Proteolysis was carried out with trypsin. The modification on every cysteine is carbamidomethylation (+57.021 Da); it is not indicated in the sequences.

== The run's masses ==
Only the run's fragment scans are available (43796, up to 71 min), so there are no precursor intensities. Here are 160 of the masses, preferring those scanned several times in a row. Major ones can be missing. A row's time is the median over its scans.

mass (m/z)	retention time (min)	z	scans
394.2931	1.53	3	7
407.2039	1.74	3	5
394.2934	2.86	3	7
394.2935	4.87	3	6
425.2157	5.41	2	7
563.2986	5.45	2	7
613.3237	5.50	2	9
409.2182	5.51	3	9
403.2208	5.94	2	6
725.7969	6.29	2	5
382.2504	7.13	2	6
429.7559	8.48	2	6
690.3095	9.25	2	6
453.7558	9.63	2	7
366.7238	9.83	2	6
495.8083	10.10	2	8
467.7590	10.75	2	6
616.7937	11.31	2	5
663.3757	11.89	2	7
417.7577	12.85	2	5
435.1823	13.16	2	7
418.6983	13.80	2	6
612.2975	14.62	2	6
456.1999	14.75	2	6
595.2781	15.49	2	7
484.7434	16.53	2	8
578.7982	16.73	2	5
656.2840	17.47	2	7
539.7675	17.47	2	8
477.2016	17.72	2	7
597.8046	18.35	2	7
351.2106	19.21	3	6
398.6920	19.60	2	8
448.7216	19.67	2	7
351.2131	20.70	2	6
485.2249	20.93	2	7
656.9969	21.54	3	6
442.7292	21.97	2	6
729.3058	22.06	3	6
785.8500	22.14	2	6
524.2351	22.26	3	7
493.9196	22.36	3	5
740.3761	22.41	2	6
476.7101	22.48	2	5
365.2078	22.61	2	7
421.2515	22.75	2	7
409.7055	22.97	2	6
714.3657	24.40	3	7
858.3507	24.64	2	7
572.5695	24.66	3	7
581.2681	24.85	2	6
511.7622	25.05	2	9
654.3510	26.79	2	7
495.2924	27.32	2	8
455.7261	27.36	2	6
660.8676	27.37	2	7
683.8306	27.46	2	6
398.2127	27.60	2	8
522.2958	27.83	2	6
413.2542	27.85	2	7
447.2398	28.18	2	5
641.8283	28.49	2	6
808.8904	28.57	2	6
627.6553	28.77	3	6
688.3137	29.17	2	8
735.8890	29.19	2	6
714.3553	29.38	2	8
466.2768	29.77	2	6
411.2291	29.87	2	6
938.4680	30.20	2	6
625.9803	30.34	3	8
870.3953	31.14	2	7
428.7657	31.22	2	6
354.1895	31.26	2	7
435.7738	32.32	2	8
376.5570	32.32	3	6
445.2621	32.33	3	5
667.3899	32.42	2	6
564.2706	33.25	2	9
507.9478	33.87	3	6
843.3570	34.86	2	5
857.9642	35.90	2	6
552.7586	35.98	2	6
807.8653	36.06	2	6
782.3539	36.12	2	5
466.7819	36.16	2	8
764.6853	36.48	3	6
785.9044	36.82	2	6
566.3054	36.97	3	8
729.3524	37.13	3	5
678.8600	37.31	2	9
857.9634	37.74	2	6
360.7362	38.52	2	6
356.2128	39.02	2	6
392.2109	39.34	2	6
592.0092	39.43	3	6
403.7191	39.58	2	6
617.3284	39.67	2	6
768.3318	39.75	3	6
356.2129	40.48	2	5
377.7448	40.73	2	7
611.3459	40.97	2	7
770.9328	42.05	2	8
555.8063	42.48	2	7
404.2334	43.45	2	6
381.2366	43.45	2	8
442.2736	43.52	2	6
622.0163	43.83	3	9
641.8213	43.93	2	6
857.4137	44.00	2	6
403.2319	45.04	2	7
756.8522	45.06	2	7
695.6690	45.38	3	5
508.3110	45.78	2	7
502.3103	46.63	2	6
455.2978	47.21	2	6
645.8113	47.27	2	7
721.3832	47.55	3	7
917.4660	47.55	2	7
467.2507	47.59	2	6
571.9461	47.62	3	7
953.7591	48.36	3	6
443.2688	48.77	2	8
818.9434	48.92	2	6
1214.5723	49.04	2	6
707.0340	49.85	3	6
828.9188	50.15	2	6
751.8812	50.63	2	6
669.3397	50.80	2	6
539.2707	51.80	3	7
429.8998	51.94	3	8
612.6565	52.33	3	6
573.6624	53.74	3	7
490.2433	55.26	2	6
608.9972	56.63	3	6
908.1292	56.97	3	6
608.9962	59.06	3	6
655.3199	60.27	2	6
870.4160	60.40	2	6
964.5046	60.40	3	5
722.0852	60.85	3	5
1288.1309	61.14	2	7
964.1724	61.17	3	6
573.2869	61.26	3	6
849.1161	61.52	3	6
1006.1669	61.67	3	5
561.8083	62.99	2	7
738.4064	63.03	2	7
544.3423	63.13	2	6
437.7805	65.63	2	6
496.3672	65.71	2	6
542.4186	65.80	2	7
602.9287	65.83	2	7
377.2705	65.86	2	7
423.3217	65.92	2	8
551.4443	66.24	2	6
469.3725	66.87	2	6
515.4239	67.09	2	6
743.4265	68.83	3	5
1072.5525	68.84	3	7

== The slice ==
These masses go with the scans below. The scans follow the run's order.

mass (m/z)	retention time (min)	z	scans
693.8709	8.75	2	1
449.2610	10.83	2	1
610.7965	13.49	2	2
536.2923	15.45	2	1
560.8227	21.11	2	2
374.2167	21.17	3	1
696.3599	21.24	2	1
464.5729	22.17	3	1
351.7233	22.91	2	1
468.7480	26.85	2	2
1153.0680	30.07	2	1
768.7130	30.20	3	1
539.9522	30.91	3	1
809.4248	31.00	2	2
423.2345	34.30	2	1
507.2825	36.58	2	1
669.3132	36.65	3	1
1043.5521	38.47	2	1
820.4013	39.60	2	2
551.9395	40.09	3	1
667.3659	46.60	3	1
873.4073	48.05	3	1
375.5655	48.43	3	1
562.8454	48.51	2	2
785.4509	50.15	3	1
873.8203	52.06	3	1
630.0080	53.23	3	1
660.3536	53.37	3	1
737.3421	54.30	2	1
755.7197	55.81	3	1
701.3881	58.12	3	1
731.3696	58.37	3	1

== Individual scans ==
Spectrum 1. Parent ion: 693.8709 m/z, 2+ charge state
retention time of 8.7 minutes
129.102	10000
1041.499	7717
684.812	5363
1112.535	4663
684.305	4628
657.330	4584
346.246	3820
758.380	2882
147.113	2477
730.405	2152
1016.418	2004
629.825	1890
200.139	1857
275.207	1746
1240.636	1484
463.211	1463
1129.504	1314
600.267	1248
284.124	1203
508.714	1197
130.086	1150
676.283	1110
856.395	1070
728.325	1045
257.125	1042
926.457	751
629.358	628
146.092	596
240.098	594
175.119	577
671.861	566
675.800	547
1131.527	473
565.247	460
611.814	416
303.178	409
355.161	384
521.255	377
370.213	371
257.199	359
Peptide: VRTNADTPADAKK (confidence 0.99)
Fragment matches: 129.102 -> y1-H2O, 130.086 -> y1-NH3, 147.113 -> y1, 200.139 -> internal-AK, 257.199 -> y2-H2O, 275.207 -> y2, 284.124 -> internal-PAD, 346.246 -> y3, 355.161 -> internal-PADA, 521.255 -> b10++, 611.814 -> b12-H2O++, 629.358 -> y6, 657.330 -> b6, 730.405 -> y7, 758.380 -> b7, 926.457 -> b9, 1041.499 -> b10, 1112.535 -> b11, 1240.636 -> b12

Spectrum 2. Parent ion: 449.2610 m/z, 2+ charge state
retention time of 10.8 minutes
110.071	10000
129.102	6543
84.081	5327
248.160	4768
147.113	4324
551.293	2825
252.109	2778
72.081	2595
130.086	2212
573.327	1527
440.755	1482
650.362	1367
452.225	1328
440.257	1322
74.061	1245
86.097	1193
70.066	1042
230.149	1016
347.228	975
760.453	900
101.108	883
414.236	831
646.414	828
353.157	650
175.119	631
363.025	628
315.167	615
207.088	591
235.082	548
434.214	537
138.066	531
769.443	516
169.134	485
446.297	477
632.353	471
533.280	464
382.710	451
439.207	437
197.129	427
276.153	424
Peptide: HNTVVVTK (confidence 0.99)
Fragment matches: 72.081 -> V immonium, 74.061 -> T immonium, 84.081 -> K-NH3 immonium, 101.108 -> K immonium, 110.071 -> H immonium, 129.102 -> y1-H2O, 130.086 -> y1-NH3, 147.113 -> y1, 230.149 -> y2-H2O, 235.082 -> b2-NH3, 248.160 -> y2, 252.109 -> b2, 276.153 -> b5++, 315.167 -> internal-NTV, 347.228 -> y3, 353.157 -> b3, 414.236 -> internal-NTVV, 434.214 -> b4-H2O, 440.257 -> precursor-H2O++, 440.755 -> precursor-H2O++ isotope, 446.297 -> y4, 452.225 -> b4, 533.280 -> b5-H2O, 551.293 -> b5, 632.353 -> b6-H2O, 646.414 -> y6, 650.362 -> b6, 760.453 -> y7

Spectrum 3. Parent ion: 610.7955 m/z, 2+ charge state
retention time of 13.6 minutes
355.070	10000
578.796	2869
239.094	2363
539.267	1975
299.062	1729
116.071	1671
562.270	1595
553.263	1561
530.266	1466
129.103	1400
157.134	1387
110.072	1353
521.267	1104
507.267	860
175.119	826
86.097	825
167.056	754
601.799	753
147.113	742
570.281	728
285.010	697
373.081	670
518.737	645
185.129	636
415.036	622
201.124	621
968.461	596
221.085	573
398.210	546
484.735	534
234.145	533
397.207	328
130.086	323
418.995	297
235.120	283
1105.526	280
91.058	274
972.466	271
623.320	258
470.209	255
Peptide: AIM[Oxidation]EHVRDHP (confidence 0.55)
Fragment matches: 86.097 -> L/I immonium, 110.072 -> H immonium, 116.071 -> y1, 157.134 -> a2, 185.129 -> b2, 235.120 -> y2-H2O, 397.207 -> b4-CH4SO, 484.735 -> b8++, 518.737 -> y8++, 553.263 -> b9++, 578.796 -> precursor-CH4SO++, 623.320 -> y5, 968.461 -> b8, 972.466 -> y8-CH4SO, 1105.526 -> b9

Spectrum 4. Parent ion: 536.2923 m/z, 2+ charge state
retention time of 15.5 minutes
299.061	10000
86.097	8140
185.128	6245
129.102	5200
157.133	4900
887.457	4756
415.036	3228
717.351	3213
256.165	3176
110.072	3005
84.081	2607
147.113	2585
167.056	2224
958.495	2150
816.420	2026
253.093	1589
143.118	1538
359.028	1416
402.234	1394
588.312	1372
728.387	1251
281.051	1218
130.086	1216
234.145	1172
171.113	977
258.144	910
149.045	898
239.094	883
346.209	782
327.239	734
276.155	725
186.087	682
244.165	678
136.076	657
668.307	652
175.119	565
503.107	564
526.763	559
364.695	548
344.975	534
Peptide: IAAVENQAQK (confidence 0.99)
Fragment matches: 84.081 -> K-NH3 immonium, 86.097 -> L/I immonium, 129.102 -> y1-H2O, 130.086 -> y1-NH3, 143.118 -> internal-AV-CO, 147.113 -> y1, 157.133 -> a2, 171.113 -> internal-AV, 185.128 -> b2, 256.165 -> b3, 258.144 -> y2-NH3, 346.209 -> y3, 588.312 -> y5, 717.351 -> y6, 816.420 -> y7, 887.457 -> y8, 958.495 -> y9

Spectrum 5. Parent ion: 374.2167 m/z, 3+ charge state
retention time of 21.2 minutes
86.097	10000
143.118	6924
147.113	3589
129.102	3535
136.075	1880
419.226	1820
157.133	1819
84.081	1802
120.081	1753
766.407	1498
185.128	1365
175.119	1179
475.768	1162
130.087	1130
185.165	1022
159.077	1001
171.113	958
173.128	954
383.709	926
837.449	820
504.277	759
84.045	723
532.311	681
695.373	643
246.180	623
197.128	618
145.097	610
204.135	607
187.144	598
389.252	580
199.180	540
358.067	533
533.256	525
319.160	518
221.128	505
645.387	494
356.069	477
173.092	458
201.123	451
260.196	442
Peptide: GIIAAYKQEK (confidence 0.99)
Fragment matches: 84.045 -> E-H2O immonium, 84.081 -> K-NH3 immonium, 86.097 -> L/I immonium, 129.102 -> y1-H2O, 130.087 -> y1-NH3, 136.075 -> Y immonium, 143.118 -> a2, 147.113 -> y1, 157.133 -> internal-IA-CO, 171.113 -> b2, 185.128 -> internal-IA, 383.709 -> y6++, 419.226 -> y7++, 475.768 -> y8++, 532.311 -> y4, 695.373 -> y5, 766.407 -> y6, 837.449 -> y7

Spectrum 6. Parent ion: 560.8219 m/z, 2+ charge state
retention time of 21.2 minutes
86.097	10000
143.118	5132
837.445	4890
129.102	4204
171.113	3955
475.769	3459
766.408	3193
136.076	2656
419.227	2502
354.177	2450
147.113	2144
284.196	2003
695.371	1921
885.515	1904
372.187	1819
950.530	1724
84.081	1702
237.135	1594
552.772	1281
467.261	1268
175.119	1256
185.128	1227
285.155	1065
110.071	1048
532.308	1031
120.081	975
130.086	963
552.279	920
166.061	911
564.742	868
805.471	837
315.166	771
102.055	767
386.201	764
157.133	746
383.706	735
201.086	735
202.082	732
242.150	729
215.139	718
The same neutral mass as scan 5, in a different charge state and at about the same time. The peaks in common include that scan's y1, y4, y5, y6, y6++, y7, y7++ and y8++.
Peptide: GIIAAYKQEK (confidence 0.99)
Fragment matches: 84.081 -> K-NH3 immonium, 86.097 -> L/I immonium, 102.055 -> E immonium, 129.102 -> y1-H2O, 130.086 -> y1-NH3, 136.076 -> Y immonium, 143.118 -> a2, 147.113 -> y1, 157.133 -> internal-IA-CO, 171.113 -> b2, 185.128 -> internal-IA, 284.196 -> b3, 383.706 -> y6++, 386.201 -> y3-H2O, 419.227 -> y7++, 475.769 -> y8++, 532.308 -> y4, 695.371 -> y5, 766.408 -> y6, 837.445 -> y7, 950.530 -> y8

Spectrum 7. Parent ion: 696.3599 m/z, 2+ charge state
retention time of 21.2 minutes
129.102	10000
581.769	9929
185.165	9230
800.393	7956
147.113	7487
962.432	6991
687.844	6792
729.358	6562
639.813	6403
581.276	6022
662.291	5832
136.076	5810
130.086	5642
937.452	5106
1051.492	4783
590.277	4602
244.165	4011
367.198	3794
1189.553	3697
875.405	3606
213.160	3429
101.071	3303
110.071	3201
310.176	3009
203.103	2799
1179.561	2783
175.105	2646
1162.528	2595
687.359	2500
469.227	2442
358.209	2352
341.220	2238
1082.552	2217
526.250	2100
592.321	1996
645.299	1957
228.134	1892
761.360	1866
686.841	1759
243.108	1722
Peptide: LVQNHAGGTFGYK (confidence 0.50); or IVQNHAGGTFGYK (confidence 0.50)
The I/L forms fit the peaks equally well.
Fragment matches (first sequence): 101.071 -> Q immonium, 110.071 -> H immonium, 129.102 -> y1-H2O, 130.086 -> y1-NH3, 136.076 -> Y immonium, 147.113 -> y1, 185.165 -> a2, 213.160 -> b2, 228.134 -> internal-VQ, 243.108 -> internal-QN, 310.176 -> y2, 341.220 -> b3, 367.198 -> y3, 469.227 -> y9++, 526.250 -> y10++, 581.276 -> y11-H2O++, 581.769 -> y11-NH3++, 590.277 -> y11++, 592.321 -> b5, 639.813 -> y12++, 687.359 -> precursor-H2O++, 687.844 -> precursor-NH3++, 729.358 -> y7, 800.393 -> y8, 937.452 -> y9, 1051.492 -> y10, 1082.552 -> b11, 1162.528 -> y11-NH3, 1179.561 -> y11

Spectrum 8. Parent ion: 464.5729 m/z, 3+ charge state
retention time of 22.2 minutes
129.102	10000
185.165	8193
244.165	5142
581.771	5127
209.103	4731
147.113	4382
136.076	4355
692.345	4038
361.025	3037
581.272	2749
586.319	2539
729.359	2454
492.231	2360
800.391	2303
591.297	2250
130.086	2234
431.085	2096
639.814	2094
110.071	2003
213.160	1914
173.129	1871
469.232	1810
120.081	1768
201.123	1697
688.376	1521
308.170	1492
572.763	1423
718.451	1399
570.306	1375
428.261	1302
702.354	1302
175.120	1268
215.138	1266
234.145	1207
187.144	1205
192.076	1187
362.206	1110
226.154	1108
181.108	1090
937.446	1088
Peptide: LVQNHAGGTFGYK (confidence 0.50); or IVQNHAGGTFGYK (confidence 0.50)
The I/L forms fit the peaks equally well.
Fragment matches (first sequence): 110.071 -> H immonium, 120.081 -> F immonium, 129.102 -> y1-H2O, 130.086 -> y1-NH3, 136.076 -> Y immonium, 147.113 -> y1, 181.108 -> internal-HA-CO, 185.165 -> a2, 209.103 -> internal-HA, 213.160 -> b2, 469.232 -> y9++, 581.272 -> y11-H2O++, 581.771 -> y11-NH3++, 639.814 -> y12++, 729.359 -> y7, 800.391 -> y8, 937.446 -> y9

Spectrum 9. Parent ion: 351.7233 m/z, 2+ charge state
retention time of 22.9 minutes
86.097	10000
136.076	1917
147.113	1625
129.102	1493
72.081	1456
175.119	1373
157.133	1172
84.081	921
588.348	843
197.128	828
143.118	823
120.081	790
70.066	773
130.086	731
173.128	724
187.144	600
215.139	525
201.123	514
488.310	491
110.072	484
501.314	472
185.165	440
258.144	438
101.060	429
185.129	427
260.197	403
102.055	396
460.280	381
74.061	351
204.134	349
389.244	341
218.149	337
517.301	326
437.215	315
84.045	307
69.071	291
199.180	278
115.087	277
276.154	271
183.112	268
Peptide: no confident match

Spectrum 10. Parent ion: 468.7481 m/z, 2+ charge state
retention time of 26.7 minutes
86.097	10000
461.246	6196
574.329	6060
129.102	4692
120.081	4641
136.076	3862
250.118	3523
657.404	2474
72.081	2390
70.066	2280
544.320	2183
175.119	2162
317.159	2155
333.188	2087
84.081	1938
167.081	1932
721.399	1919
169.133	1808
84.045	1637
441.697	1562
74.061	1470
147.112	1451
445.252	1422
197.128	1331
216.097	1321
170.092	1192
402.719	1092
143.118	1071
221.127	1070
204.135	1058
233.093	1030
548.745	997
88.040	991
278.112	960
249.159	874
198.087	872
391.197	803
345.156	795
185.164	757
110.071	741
Peptide: GGTFLQSAR (confidence 0.99)
Fragment matches: 74.061 -> T immonium, 84.045 -> Q-NH3 immonium, 86.097 -> L/I immonium, 120.081 -> F immonium, 175.119 -> y1, 198.087 -> b3-H2O, 216.097 -> b3, 333.188 -> y3, 345.156 -> b4-H2O, 402.719 -> y7-H2O++, 461.246 -> y4, 574.329 -> y5, 721.399 -> y6

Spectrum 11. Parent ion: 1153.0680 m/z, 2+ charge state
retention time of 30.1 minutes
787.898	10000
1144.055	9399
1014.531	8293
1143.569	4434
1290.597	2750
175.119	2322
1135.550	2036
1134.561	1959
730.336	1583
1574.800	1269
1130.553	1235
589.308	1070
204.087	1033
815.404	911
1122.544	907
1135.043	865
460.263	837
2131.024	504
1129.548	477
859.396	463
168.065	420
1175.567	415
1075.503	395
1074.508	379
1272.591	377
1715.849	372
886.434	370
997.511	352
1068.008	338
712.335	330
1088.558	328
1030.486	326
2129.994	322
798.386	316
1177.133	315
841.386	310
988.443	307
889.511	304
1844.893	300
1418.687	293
Peptide: VAGNTATDFANIDKAPEERER as its M+1 isotope (confidence 0.90)
Fragment matches: 175.119 -> y1, 460.263 -> y3, 589.308 -> y4, 712.335 -> b8-H2O, 730.336 -> b8, 787.898 -> y13++, 798.386 -> y6-NH3, 815.404 -> y6, 859.396 -> b9-H2O, 886.434 -> y7, 997.511 -> y8-NH3, 1014.531 -> y8, 1030.486 -> y18-NH3++, 1129.548 -> y9, 1130.553 -> y9 isotope, 1143.569 -> precursor-H2O++, 1144.055 -> precursor-NH3++, 1175.567 -> b12, 1272.591 -> b13-H2O, 1290.597 -> b13, 1418.687 -> b14, 1574.800 -> y13, 2129.994 -> b20

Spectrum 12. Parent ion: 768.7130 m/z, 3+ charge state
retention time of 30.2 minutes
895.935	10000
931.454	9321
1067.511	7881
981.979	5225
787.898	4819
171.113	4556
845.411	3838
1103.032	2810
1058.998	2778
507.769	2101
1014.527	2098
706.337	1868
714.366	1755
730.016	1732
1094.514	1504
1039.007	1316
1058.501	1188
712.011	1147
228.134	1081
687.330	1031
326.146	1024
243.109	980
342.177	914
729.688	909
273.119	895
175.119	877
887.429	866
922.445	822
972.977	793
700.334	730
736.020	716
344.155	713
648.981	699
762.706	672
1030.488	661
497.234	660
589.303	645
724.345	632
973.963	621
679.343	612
Peptide: VAGNTATDFANIDKAPEERER (confidence 0.99)
Fragment matches: 171.113 -> b2, 175.119 -> y1, 228.134 -> b3, 243.109 -> internal-AGN, 273.119 -> internal-GNT, 342.177 -> b4, 344.155 -> internal-AGNT, 497.234 -> b6-NH3, 507.769 -> y8++, 589.303 -> y4, 700.334 -> y5-H2O, 712.011 -> y19+++, 714.366 -> y12++, 762.706 -> precursor-H2O+++, 787.898 -> y13++, 845.411 -> y14++, 887.429 -> y15-NH3++, 895.935 -> y15++, 922.445 -> y16-H2O++, 931.454 -> y16++, 972.977 -> y17-H2O++, 981.979 -> y17++, 1014.527 -> y8, 1030.488 -> y18-NH3++, 1039.007 -> y18++, 1058.501 -> y19-H2O++, 1058.998 -> y19-NH3++, 1067.511 -> y19++, 1094.514 -> y20-NH3++, 1103.032 -> y20++

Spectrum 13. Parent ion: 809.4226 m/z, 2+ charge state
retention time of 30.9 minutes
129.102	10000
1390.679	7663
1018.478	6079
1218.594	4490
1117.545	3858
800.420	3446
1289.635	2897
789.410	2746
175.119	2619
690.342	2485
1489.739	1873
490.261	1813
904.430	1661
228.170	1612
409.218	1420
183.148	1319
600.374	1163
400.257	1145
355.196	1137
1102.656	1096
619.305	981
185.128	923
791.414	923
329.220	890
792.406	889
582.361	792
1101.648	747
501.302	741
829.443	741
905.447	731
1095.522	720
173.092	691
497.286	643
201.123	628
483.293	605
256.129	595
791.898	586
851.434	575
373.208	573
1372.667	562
Peptide: KVTATVNDVAESVER (confidence 0.99)
Fragment matches: 173.092 -> internal-TA, 175.119 -> y1, 201.123 -> internal-VT, 228.170 -> b2, 329.220 -> b3, 373.208 -> internal-VTAT, 400.257 -> b4, 483.293 -> b5-H2O, 490.261 -> y4, 501.302 -> b5, 582.361 -> b6-H2O, 600.374 -> b6, 619.305 -> y5, 690.342 -> y6, 789.410 -> y7, 800.420 -> precursor-H2O++, 829.443 -> b8, 904.430 -> y8, 1018.478 -> y9, 1117.545 -> y10, 1218.594 -> y11, 1289.635 -> y12, 1372.667 -> y13-H2O, 1390.679 -> y13, 1489.739 -> y14

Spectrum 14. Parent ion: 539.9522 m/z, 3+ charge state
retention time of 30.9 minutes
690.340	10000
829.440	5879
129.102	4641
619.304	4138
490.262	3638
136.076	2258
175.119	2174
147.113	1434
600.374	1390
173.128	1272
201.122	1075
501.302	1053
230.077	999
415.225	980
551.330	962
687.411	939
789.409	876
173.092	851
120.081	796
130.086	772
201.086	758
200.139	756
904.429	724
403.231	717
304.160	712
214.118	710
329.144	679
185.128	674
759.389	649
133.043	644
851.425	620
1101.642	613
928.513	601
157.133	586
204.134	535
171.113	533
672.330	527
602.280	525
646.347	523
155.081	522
The same neutral mass as scan 13, in a different charge state and at about the same time. The peaks in common include that scan's b6, b8, y1, y4, y5, y6, y7 and y8.
Peptide: KVTATVNDVAESVER (confidence 0.99)
Fragment matches: 155.081 -> internal-TA-H2O, 171.113 -> internal-VA, 173.092 -> internal-TA, 173.128 -> internal-VT-CO, 175.119 -> y1, 201.086 -> internal-AE, 201.122 -> internal-VT, 214.118 -> internal-VN, 230.077 -> internal-ND, 304.160 -> y2, 329.144 -> internal-VND, 403.231 -> y3, 415.225 -> b8++, 490.262 -> y4, 501.302 -> b5, 600.374 -> b6, 602.280 -> y5-NH3, 619.304 -> y5, 672.330 -> y6-H2O, 690.340 -> y6, 789.409 -> y7, 829.440 -> b8, 904.429 -> y8, 928.513 -> b9

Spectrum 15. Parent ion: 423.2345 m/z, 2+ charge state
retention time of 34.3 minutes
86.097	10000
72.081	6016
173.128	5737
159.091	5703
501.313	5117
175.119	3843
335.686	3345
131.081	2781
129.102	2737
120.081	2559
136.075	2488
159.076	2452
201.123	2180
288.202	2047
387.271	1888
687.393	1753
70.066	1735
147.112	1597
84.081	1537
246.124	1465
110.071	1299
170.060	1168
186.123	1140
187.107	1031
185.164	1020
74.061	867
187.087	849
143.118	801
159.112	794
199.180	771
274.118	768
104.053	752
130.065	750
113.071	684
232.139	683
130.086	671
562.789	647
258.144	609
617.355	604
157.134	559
Peptide: ASWNVIR (confidence 0.90)
Fragment matches: 72.081 -> V immonium, 86.097 -> L/I immonium, 131.081 -> a2, 159.076 -> b2, 159.091 -> W immonium, 175.119 -> y1, 246.124 -> internal-SW-CO, 274.118 -> internal-SW, 288.202 -> y2, 335.686 -> y5-NH3++, 387.271 -> y3, 501.313 -> y4, 687.393 -> y5

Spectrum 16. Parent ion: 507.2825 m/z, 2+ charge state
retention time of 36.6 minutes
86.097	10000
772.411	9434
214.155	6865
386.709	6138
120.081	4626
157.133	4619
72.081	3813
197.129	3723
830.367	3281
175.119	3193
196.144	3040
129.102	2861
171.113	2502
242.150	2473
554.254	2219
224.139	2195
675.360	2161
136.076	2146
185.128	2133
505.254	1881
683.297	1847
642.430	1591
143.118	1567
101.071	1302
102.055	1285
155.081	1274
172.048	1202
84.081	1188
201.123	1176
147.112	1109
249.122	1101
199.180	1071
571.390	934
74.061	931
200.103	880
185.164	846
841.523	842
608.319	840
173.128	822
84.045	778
Peptide: QLPGLAMQR (confidence 0.95)
Fragment matches: 84.045 -> Q-NH3 immonium, 86.097 -> L/I immonium, 101.071 -> a1, 143.118 -> internal-GL-CO, 155.081 -> internal-PG, 157.133 -> internal-LA-CO, 171.113 -> internal-GL, 175.119 -> y1, 185.128 -> internal-LA, 214.155 -> a2, 224.139 -> b2-H2O, 242.150 -> b2, 386.709 -> y7++, 505.254 -> y4, 675.360 -> y6, 772.411 -> y7

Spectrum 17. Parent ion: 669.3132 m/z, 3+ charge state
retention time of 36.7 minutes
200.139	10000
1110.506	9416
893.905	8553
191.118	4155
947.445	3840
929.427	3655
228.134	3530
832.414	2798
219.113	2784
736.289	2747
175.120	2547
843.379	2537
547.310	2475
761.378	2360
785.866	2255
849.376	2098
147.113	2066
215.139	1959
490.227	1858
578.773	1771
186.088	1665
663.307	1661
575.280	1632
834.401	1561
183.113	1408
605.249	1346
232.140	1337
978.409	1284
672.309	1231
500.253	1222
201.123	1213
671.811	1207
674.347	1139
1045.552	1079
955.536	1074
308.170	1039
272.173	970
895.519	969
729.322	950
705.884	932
Peptide: FATDIDRAHEIMDEEGR as its M+1 isotope (confidence 0.99)
Fragment matches: 175.120 -> y1, 191.118 -> a2, 219.113 -> b2, 232.140 -> y2, 490.227 -> y4, 578.773 -> b10++, 605.249 -> y5, 663.307 -> b6, 671.811 -> y11++, 672.309 -> y11++ isotope, 729.322 -> y12++, 736.289 -> y6, 785.866 -> y13++, 843.379 -> y14++, 849.376 -> y7, 893.905 -> y15++, 929.427 -> y16++, 978.409 -> y8

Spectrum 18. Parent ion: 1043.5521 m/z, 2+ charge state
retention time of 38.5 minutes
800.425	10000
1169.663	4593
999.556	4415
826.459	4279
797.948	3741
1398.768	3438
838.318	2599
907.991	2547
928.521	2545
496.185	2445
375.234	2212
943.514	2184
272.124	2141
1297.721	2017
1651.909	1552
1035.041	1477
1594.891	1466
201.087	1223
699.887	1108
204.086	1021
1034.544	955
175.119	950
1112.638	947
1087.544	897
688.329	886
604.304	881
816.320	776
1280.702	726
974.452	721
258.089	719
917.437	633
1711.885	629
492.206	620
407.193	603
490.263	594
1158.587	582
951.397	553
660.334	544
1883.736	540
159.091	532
Peptide: AEAYGPVTQGIAKPVNDLSR (confidence 0.99)
Fragment matches: 175.119 -> y1, 201.087 -> b2, 272.124 -> b3, 375.234 -> y3, 490.263 -> y4, 492.206 -> b5, 604.304 -> y5, 660.334 -> a7, 688.329 -> b7, 699.887 -> y13++, 797.948 -> y15++, 800.425 -> y7, 826.459 -> y16++, 907.991 -> y17++, 917.437 -> b9, 928.521 -> y8, 943.514 -> y18++, 974.452 -> b10, 999.556 -> y9, 1034.544 -> precursor-H2O++, 1035.041 -> precursor-NH3++, 1087.544 -> b11, 1112.638 -> y10, 1158.587 -> b12, 1169.663 -> y11, 1280.702 -> y12-NH3, 1297.721 -> y12, 1398.768 -> y13, 1594.891 -> y15, 1651.909 -> y16

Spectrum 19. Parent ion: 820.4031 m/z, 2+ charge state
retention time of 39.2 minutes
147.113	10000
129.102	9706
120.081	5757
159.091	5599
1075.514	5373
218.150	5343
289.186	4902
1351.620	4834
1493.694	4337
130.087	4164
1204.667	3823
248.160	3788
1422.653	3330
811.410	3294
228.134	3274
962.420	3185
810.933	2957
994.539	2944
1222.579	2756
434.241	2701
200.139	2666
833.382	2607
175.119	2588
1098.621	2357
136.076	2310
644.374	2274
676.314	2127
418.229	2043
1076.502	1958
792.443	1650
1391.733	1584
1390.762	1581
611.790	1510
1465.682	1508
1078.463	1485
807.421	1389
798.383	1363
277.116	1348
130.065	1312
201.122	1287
Peptide: LTSMREDELFEAAK (confidence 0.99)
Fragment matches: 120.081 -> F immonium, 129.102 -> y1-H2O, 130.087 -> y1-NH3, 147.113 -> y1, 200.139 -> y2-H2O, 201.122 -> y2-NH3, 218.150 -> y2, 277.116 -> internal-FE, 289.186 -> y3, 418.229 -> y4, 611.790 -> b10++, 676.314 -> b11++, 807.421 -> y7, 833.382 -> b7, 962.420 -> b8, 1075.514 -> b9, 1222.579 -> b10, 1351.620 -> b11, 1422.653 -> b12, 1493.694 -> b13

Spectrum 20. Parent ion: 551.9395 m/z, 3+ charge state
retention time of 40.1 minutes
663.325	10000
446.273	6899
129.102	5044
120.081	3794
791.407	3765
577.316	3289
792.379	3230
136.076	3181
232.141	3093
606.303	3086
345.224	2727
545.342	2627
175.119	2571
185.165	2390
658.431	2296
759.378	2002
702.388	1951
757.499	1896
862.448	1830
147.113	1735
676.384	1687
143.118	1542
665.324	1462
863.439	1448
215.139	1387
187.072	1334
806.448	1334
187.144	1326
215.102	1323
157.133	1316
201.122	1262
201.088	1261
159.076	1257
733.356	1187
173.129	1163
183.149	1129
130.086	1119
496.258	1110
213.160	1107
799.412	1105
Peptide: KWYVVDAEGCTLGR (confidence 0.99)
Fragment matches: 136.076 -> Y immonium, 159.076 -> internal-DA-CO, 175.119 -> y1, 187.072 -> internal-DA, 187.144 -> internal-TL-CO, 201.088 -> internal-AE, 215.102 -> internal-VD, 215.139 -> internal-TL, 232.141 -> y2, 345.224 -> y3, 446.273 -> y4, 577.316 -> b4, 606.303 -> y5, 663.325 -> y6, 676.384 -> b5, 791.407 -> b6, 862.448 -> b7

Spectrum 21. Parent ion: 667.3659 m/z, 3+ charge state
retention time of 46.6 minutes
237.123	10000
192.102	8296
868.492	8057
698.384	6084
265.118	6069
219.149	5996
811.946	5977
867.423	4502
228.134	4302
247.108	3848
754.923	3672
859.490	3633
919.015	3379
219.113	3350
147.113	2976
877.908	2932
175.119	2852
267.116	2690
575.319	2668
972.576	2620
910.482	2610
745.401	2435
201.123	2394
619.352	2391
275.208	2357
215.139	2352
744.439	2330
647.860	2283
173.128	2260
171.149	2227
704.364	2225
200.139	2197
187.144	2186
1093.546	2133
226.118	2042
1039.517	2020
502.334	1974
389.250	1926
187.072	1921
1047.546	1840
Peptide: no reliable match

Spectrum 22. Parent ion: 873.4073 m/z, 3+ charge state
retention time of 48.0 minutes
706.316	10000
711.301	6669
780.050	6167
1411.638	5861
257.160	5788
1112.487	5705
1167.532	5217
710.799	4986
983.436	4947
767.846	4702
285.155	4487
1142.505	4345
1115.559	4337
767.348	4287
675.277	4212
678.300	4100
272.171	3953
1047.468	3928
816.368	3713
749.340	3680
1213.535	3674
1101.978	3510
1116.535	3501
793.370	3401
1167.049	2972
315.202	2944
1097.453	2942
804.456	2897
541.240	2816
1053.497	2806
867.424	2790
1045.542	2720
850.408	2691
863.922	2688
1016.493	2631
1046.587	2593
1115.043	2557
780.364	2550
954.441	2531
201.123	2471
Peptide: GAGVIQGQHNLDDSIESFAHSCFK as its M+1 isotope (confidence 0.55); or GAGVIQGQHN[Deamidated]LDDSIESFAHSCFK (confidence 0.20); or GAGVIQGQ[Deamidated]HNLDDSIESFAHSCFK (confidence 0.05); or GAGVIQ[Deamidated]GQHNLDDSIESFAHSCFK (confidence 0.05)
A deamidated peptide is hard to tell from a heavier isotope of the unmodified one.
Fragment matches (first sequence): 257.160 -> a4, 285.155 -> b4, 541.240 -> y4, 678.300 -> y5, 749.340 -> y6, 983.436 -> y8, 1101.978 -> y19-NH3++, 1112.487 -> y9, 1167.049 -> y20++

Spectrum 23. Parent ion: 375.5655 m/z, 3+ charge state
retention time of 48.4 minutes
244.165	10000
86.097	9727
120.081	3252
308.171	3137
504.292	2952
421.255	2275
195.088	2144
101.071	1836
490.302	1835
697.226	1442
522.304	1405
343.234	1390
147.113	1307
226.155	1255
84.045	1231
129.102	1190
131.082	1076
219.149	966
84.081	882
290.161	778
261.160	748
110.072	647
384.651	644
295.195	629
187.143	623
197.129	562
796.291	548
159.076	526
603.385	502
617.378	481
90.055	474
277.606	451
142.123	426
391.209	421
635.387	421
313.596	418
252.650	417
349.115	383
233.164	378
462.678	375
Peptide: HGILTLFVPK (confidence 0.99)
Fragment matches: 84.081 -> K-NH3 immonium, 86.097 -> L/I immonium, 110.072 -> H immonium, 120.081 -> F immonium, 129.102 -> y1-H2O, 147.113 -> y1, 195.088 -> b2, 197.129 -> internal-VP, 226.155 -> y2-H2O, 233.164 -> internal-LF-CO, 244.165 -> y2, 252.650 -> b5-H2O++, 261.160 -> internal-LF, 290.161 -> b3-H2O, 308.171 -> b3, 343.234 -> y3, 421.255 -> b4, 490.302 -> y4, 504.292 -> b5-H2O, 522.304 -> b5, 603.385 -> y5, 617.378 -> b6-H2O, 635.387 -> b6

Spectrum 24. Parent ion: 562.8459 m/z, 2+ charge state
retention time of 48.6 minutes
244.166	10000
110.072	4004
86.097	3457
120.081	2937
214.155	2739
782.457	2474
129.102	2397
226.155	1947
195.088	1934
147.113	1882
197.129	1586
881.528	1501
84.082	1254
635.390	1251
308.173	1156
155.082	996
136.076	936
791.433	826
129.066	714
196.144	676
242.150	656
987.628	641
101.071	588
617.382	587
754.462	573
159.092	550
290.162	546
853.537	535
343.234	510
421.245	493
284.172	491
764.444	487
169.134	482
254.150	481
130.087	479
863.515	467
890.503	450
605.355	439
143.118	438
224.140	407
The same neutral mass as scan 23, in a different charge state and at about the same time. Shared peaks include that scan's b2, b3, b6, y1, y2 and y3.
Peptide: HGILTLFVPK (confidence 0.99)
Fragment matches: 84.082 -> K-NH3 immonium, 86.097 -> L/I immonium, 110.072 -> H immonium, 120.081 -> F immonium, 129.102 -> y1-H2O, 130.087 -> y1-NH3, 147.113 -> y1, 169.134 -> internal-VP-CO, 195.088 -> b2, 197.129 -> internal-VP, 226.155 -> y2-H2O, 244.166 -> y2, 290.162 -> b3-H2O, 308.173 -> b3, 343.234 -> y3, 617.382 -> b6-H2O, 635.390 -> b6, 754.462 -> a7, 764.444 -> b7-H2O, 782.457 -> b7, 853.537 -> a8, 863.515 -> b8-H2O, 881.528 -> b8, 987.628 -> y9

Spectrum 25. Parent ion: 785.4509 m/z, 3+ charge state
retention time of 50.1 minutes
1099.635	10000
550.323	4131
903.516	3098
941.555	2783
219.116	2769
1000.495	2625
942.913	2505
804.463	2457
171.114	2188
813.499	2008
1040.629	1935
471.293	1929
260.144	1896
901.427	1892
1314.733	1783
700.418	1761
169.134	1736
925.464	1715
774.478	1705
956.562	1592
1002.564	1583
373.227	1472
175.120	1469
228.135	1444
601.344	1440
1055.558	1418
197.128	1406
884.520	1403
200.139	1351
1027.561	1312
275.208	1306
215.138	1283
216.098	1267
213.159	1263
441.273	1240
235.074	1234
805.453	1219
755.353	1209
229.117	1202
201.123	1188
Peptide: MKLVEVIAGVNTPVETVDAIKK (confidence 0.99)
Fragment matches: 169.134 -> internal-PV-CO, 197.128 -> internal-PV, 201.123 -> internal-TV, 213.159 -> internal-LV, 216.098 -> internal-NT, 228.135 -> b4-NH3++, 229.117 -> internal-VE, 260.144 -> b2, 275.208 -> y2, 373.227 -> b3, 441.273 -> internal-LVEV, 550.323 -> y10++, 601.344 -> b5, 700.418 -> b6, 774.478 -> y7, 813.499 -> b7, 884.520 -> b8, 903.516 -> y8, 941.555 -> b9, 1002.564 -> y9, 1040.629 -> b10, 1099.635 -> y10, 1314.733 -> y12

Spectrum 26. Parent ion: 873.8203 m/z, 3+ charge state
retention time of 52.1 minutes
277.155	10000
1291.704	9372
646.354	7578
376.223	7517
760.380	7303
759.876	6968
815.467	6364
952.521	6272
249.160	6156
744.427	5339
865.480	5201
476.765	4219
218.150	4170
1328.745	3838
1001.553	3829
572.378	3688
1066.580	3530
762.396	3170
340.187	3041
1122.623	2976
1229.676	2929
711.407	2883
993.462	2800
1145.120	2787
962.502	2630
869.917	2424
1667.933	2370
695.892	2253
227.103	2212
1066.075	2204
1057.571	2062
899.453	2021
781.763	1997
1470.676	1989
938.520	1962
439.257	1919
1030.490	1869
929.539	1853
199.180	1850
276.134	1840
Peptide: LYVLEGSKPIEVPELHAGDIGAIAK (confidence 0.50); or LYVLEGSKPLEVPELHAGDIGAIAK (confidence 0.50)
The I/L forms fit the peaks equally well.
Fragment matches (first sequence): 218.150 -> y2, 227.103 -> internal-PE, 249.160 -> a2, 277.155 -> b2, 340.187 -> internal-PIE, 376.223 -> b3, 439.257 -> internal-PIEV, 476.765 -> y10++, 572.378 -> y6, 646.354 -> y13++, 695.892 -> y14++, 744.427 -> y8, 762.396 -> b7, 815.467 -> y9, 865.480 -> y17++, 929.539 -> y18++, 938.520 -> b17++, 952.521 -> y10, 1001.553 -> y20++, 1057.571 -> y21-NH3++, 1066.075 -> y21++, 1066.580 -> y21++ isotope, 1122.623 -> y22++, 1145.120 -> b22++, 1229.676 -> b11, 1291.704 -> y13, 1328.745 -> b12, 1667.933 -> b15

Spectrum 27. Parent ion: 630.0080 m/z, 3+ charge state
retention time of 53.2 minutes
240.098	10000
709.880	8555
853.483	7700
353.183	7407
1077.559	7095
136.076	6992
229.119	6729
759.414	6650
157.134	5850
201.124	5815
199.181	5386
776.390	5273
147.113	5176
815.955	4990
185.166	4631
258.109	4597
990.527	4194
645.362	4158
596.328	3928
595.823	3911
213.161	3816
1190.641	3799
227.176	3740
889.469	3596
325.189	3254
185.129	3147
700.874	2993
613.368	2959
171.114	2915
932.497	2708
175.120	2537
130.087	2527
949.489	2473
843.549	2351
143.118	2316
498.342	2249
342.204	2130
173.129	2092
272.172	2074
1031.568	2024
Peptide: EQLVEVLSTLTDREQK (confidence 0.99)
Fragment matches: 130.087 -> y1-NH3, 147.113 -> y1, 173.129 -> internal-LS-CO, 185.166 -> internal-LV-CO, 201.124 -> internal-LS, 213.161 -> internal-LV, 229.119 -> internal-VE, 240.098 -> b2-H2O, 258.109 -> b2, 342.204 -> internal-LVE, 353.183 -> b3-H2O, 595.823 -> y10++, 596.328 -> y10++ isotope, 645.362 -> y11++, 700.874 -> y12-H2O++, 709.880 -> y12++, 759.414 -> y13++, 776.390 -> y6, 815.955 -> y14++, 889.469 -> y7, 990.527 -> y8, 1077.559 -> y9, 1190.641 -> y10

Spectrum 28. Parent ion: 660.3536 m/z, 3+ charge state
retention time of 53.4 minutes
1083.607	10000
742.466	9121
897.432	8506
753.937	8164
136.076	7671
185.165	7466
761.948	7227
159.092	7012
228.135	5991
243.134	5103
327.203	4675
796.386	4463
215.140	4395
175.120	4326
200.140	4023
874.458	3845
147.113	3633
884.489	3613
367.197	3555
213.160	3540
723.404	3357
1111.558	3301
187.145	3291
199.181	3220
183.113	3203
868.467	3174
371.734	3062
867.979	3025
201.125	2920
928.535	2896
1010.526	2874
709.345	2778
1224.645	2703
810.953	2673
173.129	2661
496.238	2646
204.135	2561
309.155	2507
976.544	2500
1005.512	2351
Peptide: GAVPTQSILTITSNVEYGK as its M+1 isotope (confidence 0.90); or GAVPTQ[Deamidated]SILTITSNVEYGK (confidence 0.10)
A deamidated peptide is hard to tell from a heavier isotope of the unmodified one.
Fragment matches (first sequence): 136.076 -> Y immonium, 147.113 -> y1, 200.140 -> a3, 204.135 -> y2, 228.135 -> b3, 367.197 -> y3, 496.238 -> y4, 709.345 -> y6, 796.386 -> y7, 897.432 -> y8, 1010.526 -> y9, 1111.558 -> y10, 1224.645 -> y11

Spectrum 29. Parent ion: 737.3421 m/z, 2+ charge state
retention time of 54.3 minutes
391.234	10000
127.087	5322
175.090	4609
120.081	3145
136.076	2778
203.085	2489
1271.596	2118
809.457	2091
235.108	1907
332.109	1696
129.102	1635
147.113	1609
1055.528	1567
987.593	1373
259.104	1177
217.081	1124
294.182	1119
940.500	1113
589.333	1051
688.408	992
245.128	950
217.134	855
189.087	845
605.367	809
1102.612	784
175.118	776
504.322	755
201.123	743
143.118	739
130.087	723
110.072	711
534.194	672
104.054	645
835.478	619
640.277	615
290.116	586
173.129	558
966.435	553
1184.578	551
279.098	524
Peptide: AMSEDMGFTIPFK (confidence 0.99)
Fragment matches: 104.054 -> M immonium, 120.081 -> F immonium, 129.102 -> y1-H2O, 130.087 -> y1-NH3, 147.113 -> y1, 175.090 -> a2, 189.087 -> internal-SE-CO, 203.085 -> b2, 217.081 -> internal-SE, 217.134 -> internal-PF-CO, 245.128 -> internal-PF, 290.116 -> b3, 294.182 -> y2, 332.109 -> internal-SED, 391.234 -> y3, 504.322 -> y4, 534.194 -> b5, 605.367 -> y5, 809.457 -> y7, 940.500 -> y8, 1055.528 -> y9, 1184.578 -> y10, 1271.596 -> y11

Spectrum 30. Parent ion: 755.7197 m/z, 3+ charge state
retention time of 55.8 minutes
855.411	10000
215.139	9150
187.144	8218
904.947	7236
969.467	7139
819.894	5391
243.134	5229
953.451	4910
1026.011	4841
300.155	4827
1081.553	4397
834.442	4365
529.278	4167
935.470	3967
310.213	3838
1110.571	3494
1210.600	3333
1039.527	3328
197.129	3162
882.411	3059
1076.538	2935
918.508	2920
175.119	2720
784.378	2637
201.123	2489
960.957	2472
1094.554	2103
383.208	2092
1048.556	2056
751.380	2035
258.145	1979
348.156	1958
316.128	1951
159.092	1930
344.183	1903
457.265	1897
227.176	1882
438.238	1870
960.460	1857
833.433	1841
Peptide: LTIEVAAEDLEKAMQNAYQK (confidence 0.99)
Fragment matches: 187.144 -> a2, 197.129 -> b2-H2O, 215.139 -> b2, 243.134 -> internal-IE, 258.145 -> y2-NH3, 300.155 -> internal-EVA, 310.213 -> b3-H2O, 344.183 -> internal-TIE, 438.238 -> y3, 457.265 -> b4, 751.380 -> y6, 784.378 -> y13++, 819.894 -> y14++, 855.411 -> y15++, 882.411 -> y7, 904.947 -> y16++, 953.451 -> y8, 960.460 -> y17-H2O++, 960.957 -> y17-NH3++, 969.467 -> y17++, 1026.011 -> y18++, 1076.538 -> y19++, 1081.553 -> y9, 1210.600 -> y10

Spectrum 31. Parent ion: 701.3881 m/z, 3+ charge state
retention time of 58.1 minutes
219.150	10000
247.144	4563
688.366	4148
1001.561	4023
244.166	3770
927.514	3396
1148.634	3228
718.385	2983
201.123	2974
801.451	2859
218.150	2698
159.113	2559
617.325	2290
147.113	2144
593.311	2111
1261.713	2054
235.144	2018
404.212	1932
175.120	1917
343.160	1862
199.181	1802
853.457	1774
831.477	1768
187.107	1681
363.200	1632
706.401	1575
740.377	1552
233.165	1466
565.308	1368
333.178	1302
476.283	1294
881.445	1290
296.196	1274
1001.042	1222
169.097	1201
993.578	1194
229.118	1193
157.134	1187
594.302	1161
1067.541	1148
Peptide: VFIDNLHLFSLLANVADAK as its M+2 isotope (confidence 0.98)
Fragment matches: 147.113 -> y1, 201.123 -> y2-NH3, 218.150 -> y2, 219.150 -> a2, 229.118 -> internal-ID, 247.144 -> b2, 333.178 -> y3, 343.160 -> internal-IDN, 404.212 -> y4, 617.325 -> y6, 688.366 -> y7, 801.451 -> y8, 927.514 -> y17++, 1001.042 -> y18++, 1001.561 -> y10, 1148.634 -> y11, 1261.713 -> y12

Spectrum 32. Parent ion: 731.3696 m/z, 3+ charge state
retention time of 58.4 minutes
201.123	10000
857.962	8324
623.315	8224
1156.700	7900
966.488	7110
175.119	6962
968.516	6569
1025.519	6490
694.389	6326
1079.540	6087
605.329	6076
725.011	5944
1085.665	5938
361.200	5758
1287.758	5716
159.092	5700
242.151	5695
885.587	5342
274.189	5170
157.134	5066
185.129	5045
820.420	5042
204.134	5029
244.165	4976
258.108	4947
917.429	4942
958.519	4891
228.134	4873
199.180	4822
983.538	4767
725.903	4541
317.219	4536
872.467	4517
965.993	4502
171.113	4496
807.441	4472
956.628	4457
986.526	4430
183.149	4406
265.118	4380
Peptide: AADGYTYYMAEALLDKVLGK (confidence 0.99)
Fragment matches: 204.134 -> y2, 258.108 -> b3, 317.219 -> y3, 725.903 -> y13++, 807.441 -> y14++, 857.962 -> y15++, 885.587 -> y8, 956.628 -> y9, 1025.519 -> y18++, 1085.665 -> y10, 1156.700 -> y11, 1287.758 -> y12

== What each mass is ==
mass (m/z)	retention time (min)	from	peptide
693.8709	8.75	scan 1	VRTNADTPADAKK
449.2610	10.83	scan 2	HNTVVVTK
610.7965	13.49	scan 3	AIM[Oxidation]EHVRDHP (uncertain)
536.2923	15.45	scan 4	IAAVENQAQK
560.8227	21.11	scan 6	GIIAAYKQEK
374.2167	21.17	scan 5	GIIAAYKQEK
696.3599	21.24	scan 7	LVQNHAGGTFGYK (I or L uncertain)
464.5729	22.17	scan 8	LVQNHAGGTFGYK (I or L uncertain)
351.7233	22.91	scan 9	unassigned
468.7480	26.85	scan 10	GGTFLQSAR
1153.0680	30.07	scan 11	VAGNTATDFANIDKAPEERER as its M+1 isotope
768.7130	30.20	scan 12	VAGNTATDFANIDKAPEERER
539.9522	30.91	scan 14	KVTATVNDVAESVER
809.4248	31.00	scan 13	KVTATVNDVAESVER
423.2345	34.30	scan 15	ASWNVIR
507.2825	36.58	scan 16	QLPGLAMQR
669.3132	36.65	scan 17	FATDIDRAHEIMDEEGR as its M+1 isotope
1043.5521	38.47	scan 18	AEAYGPVTQGIAKPVNDLSR
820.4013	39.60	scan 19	LTSMREDELFEAAK
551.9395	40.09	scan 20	KWYVVDAEGCTLGR
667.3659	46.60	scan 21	unassigned
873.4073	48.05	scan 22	GAGVIQGQHNLDDSIESFAHSCFK as its M+1 isotope (uncertain)
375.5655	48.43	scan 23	HGILTLFVPK
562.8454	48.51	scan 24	HGILTLFVPK
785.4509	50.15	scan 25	MKLVEVIAGVNTPVETVDAIKK
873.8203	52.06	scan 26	LYVLEGSKPIEVPELHAGDIGAIAK (I or L uncertain)
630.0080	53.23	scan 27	EQLVEVLSTLTDREQK
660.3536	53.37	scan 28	GAVPTQSILTITSNVEYGK as its M+1 isotope
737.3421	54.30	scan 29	AMSEDMGFTIPFK
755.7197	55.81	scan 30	LTIEVAAEDLEKAMQNAYQK
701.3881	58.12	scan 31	VFIDNLHLFSLLANVADAK as its M+2 isotope
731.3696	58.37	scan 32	AADGYTYYMAEALLDKVLGK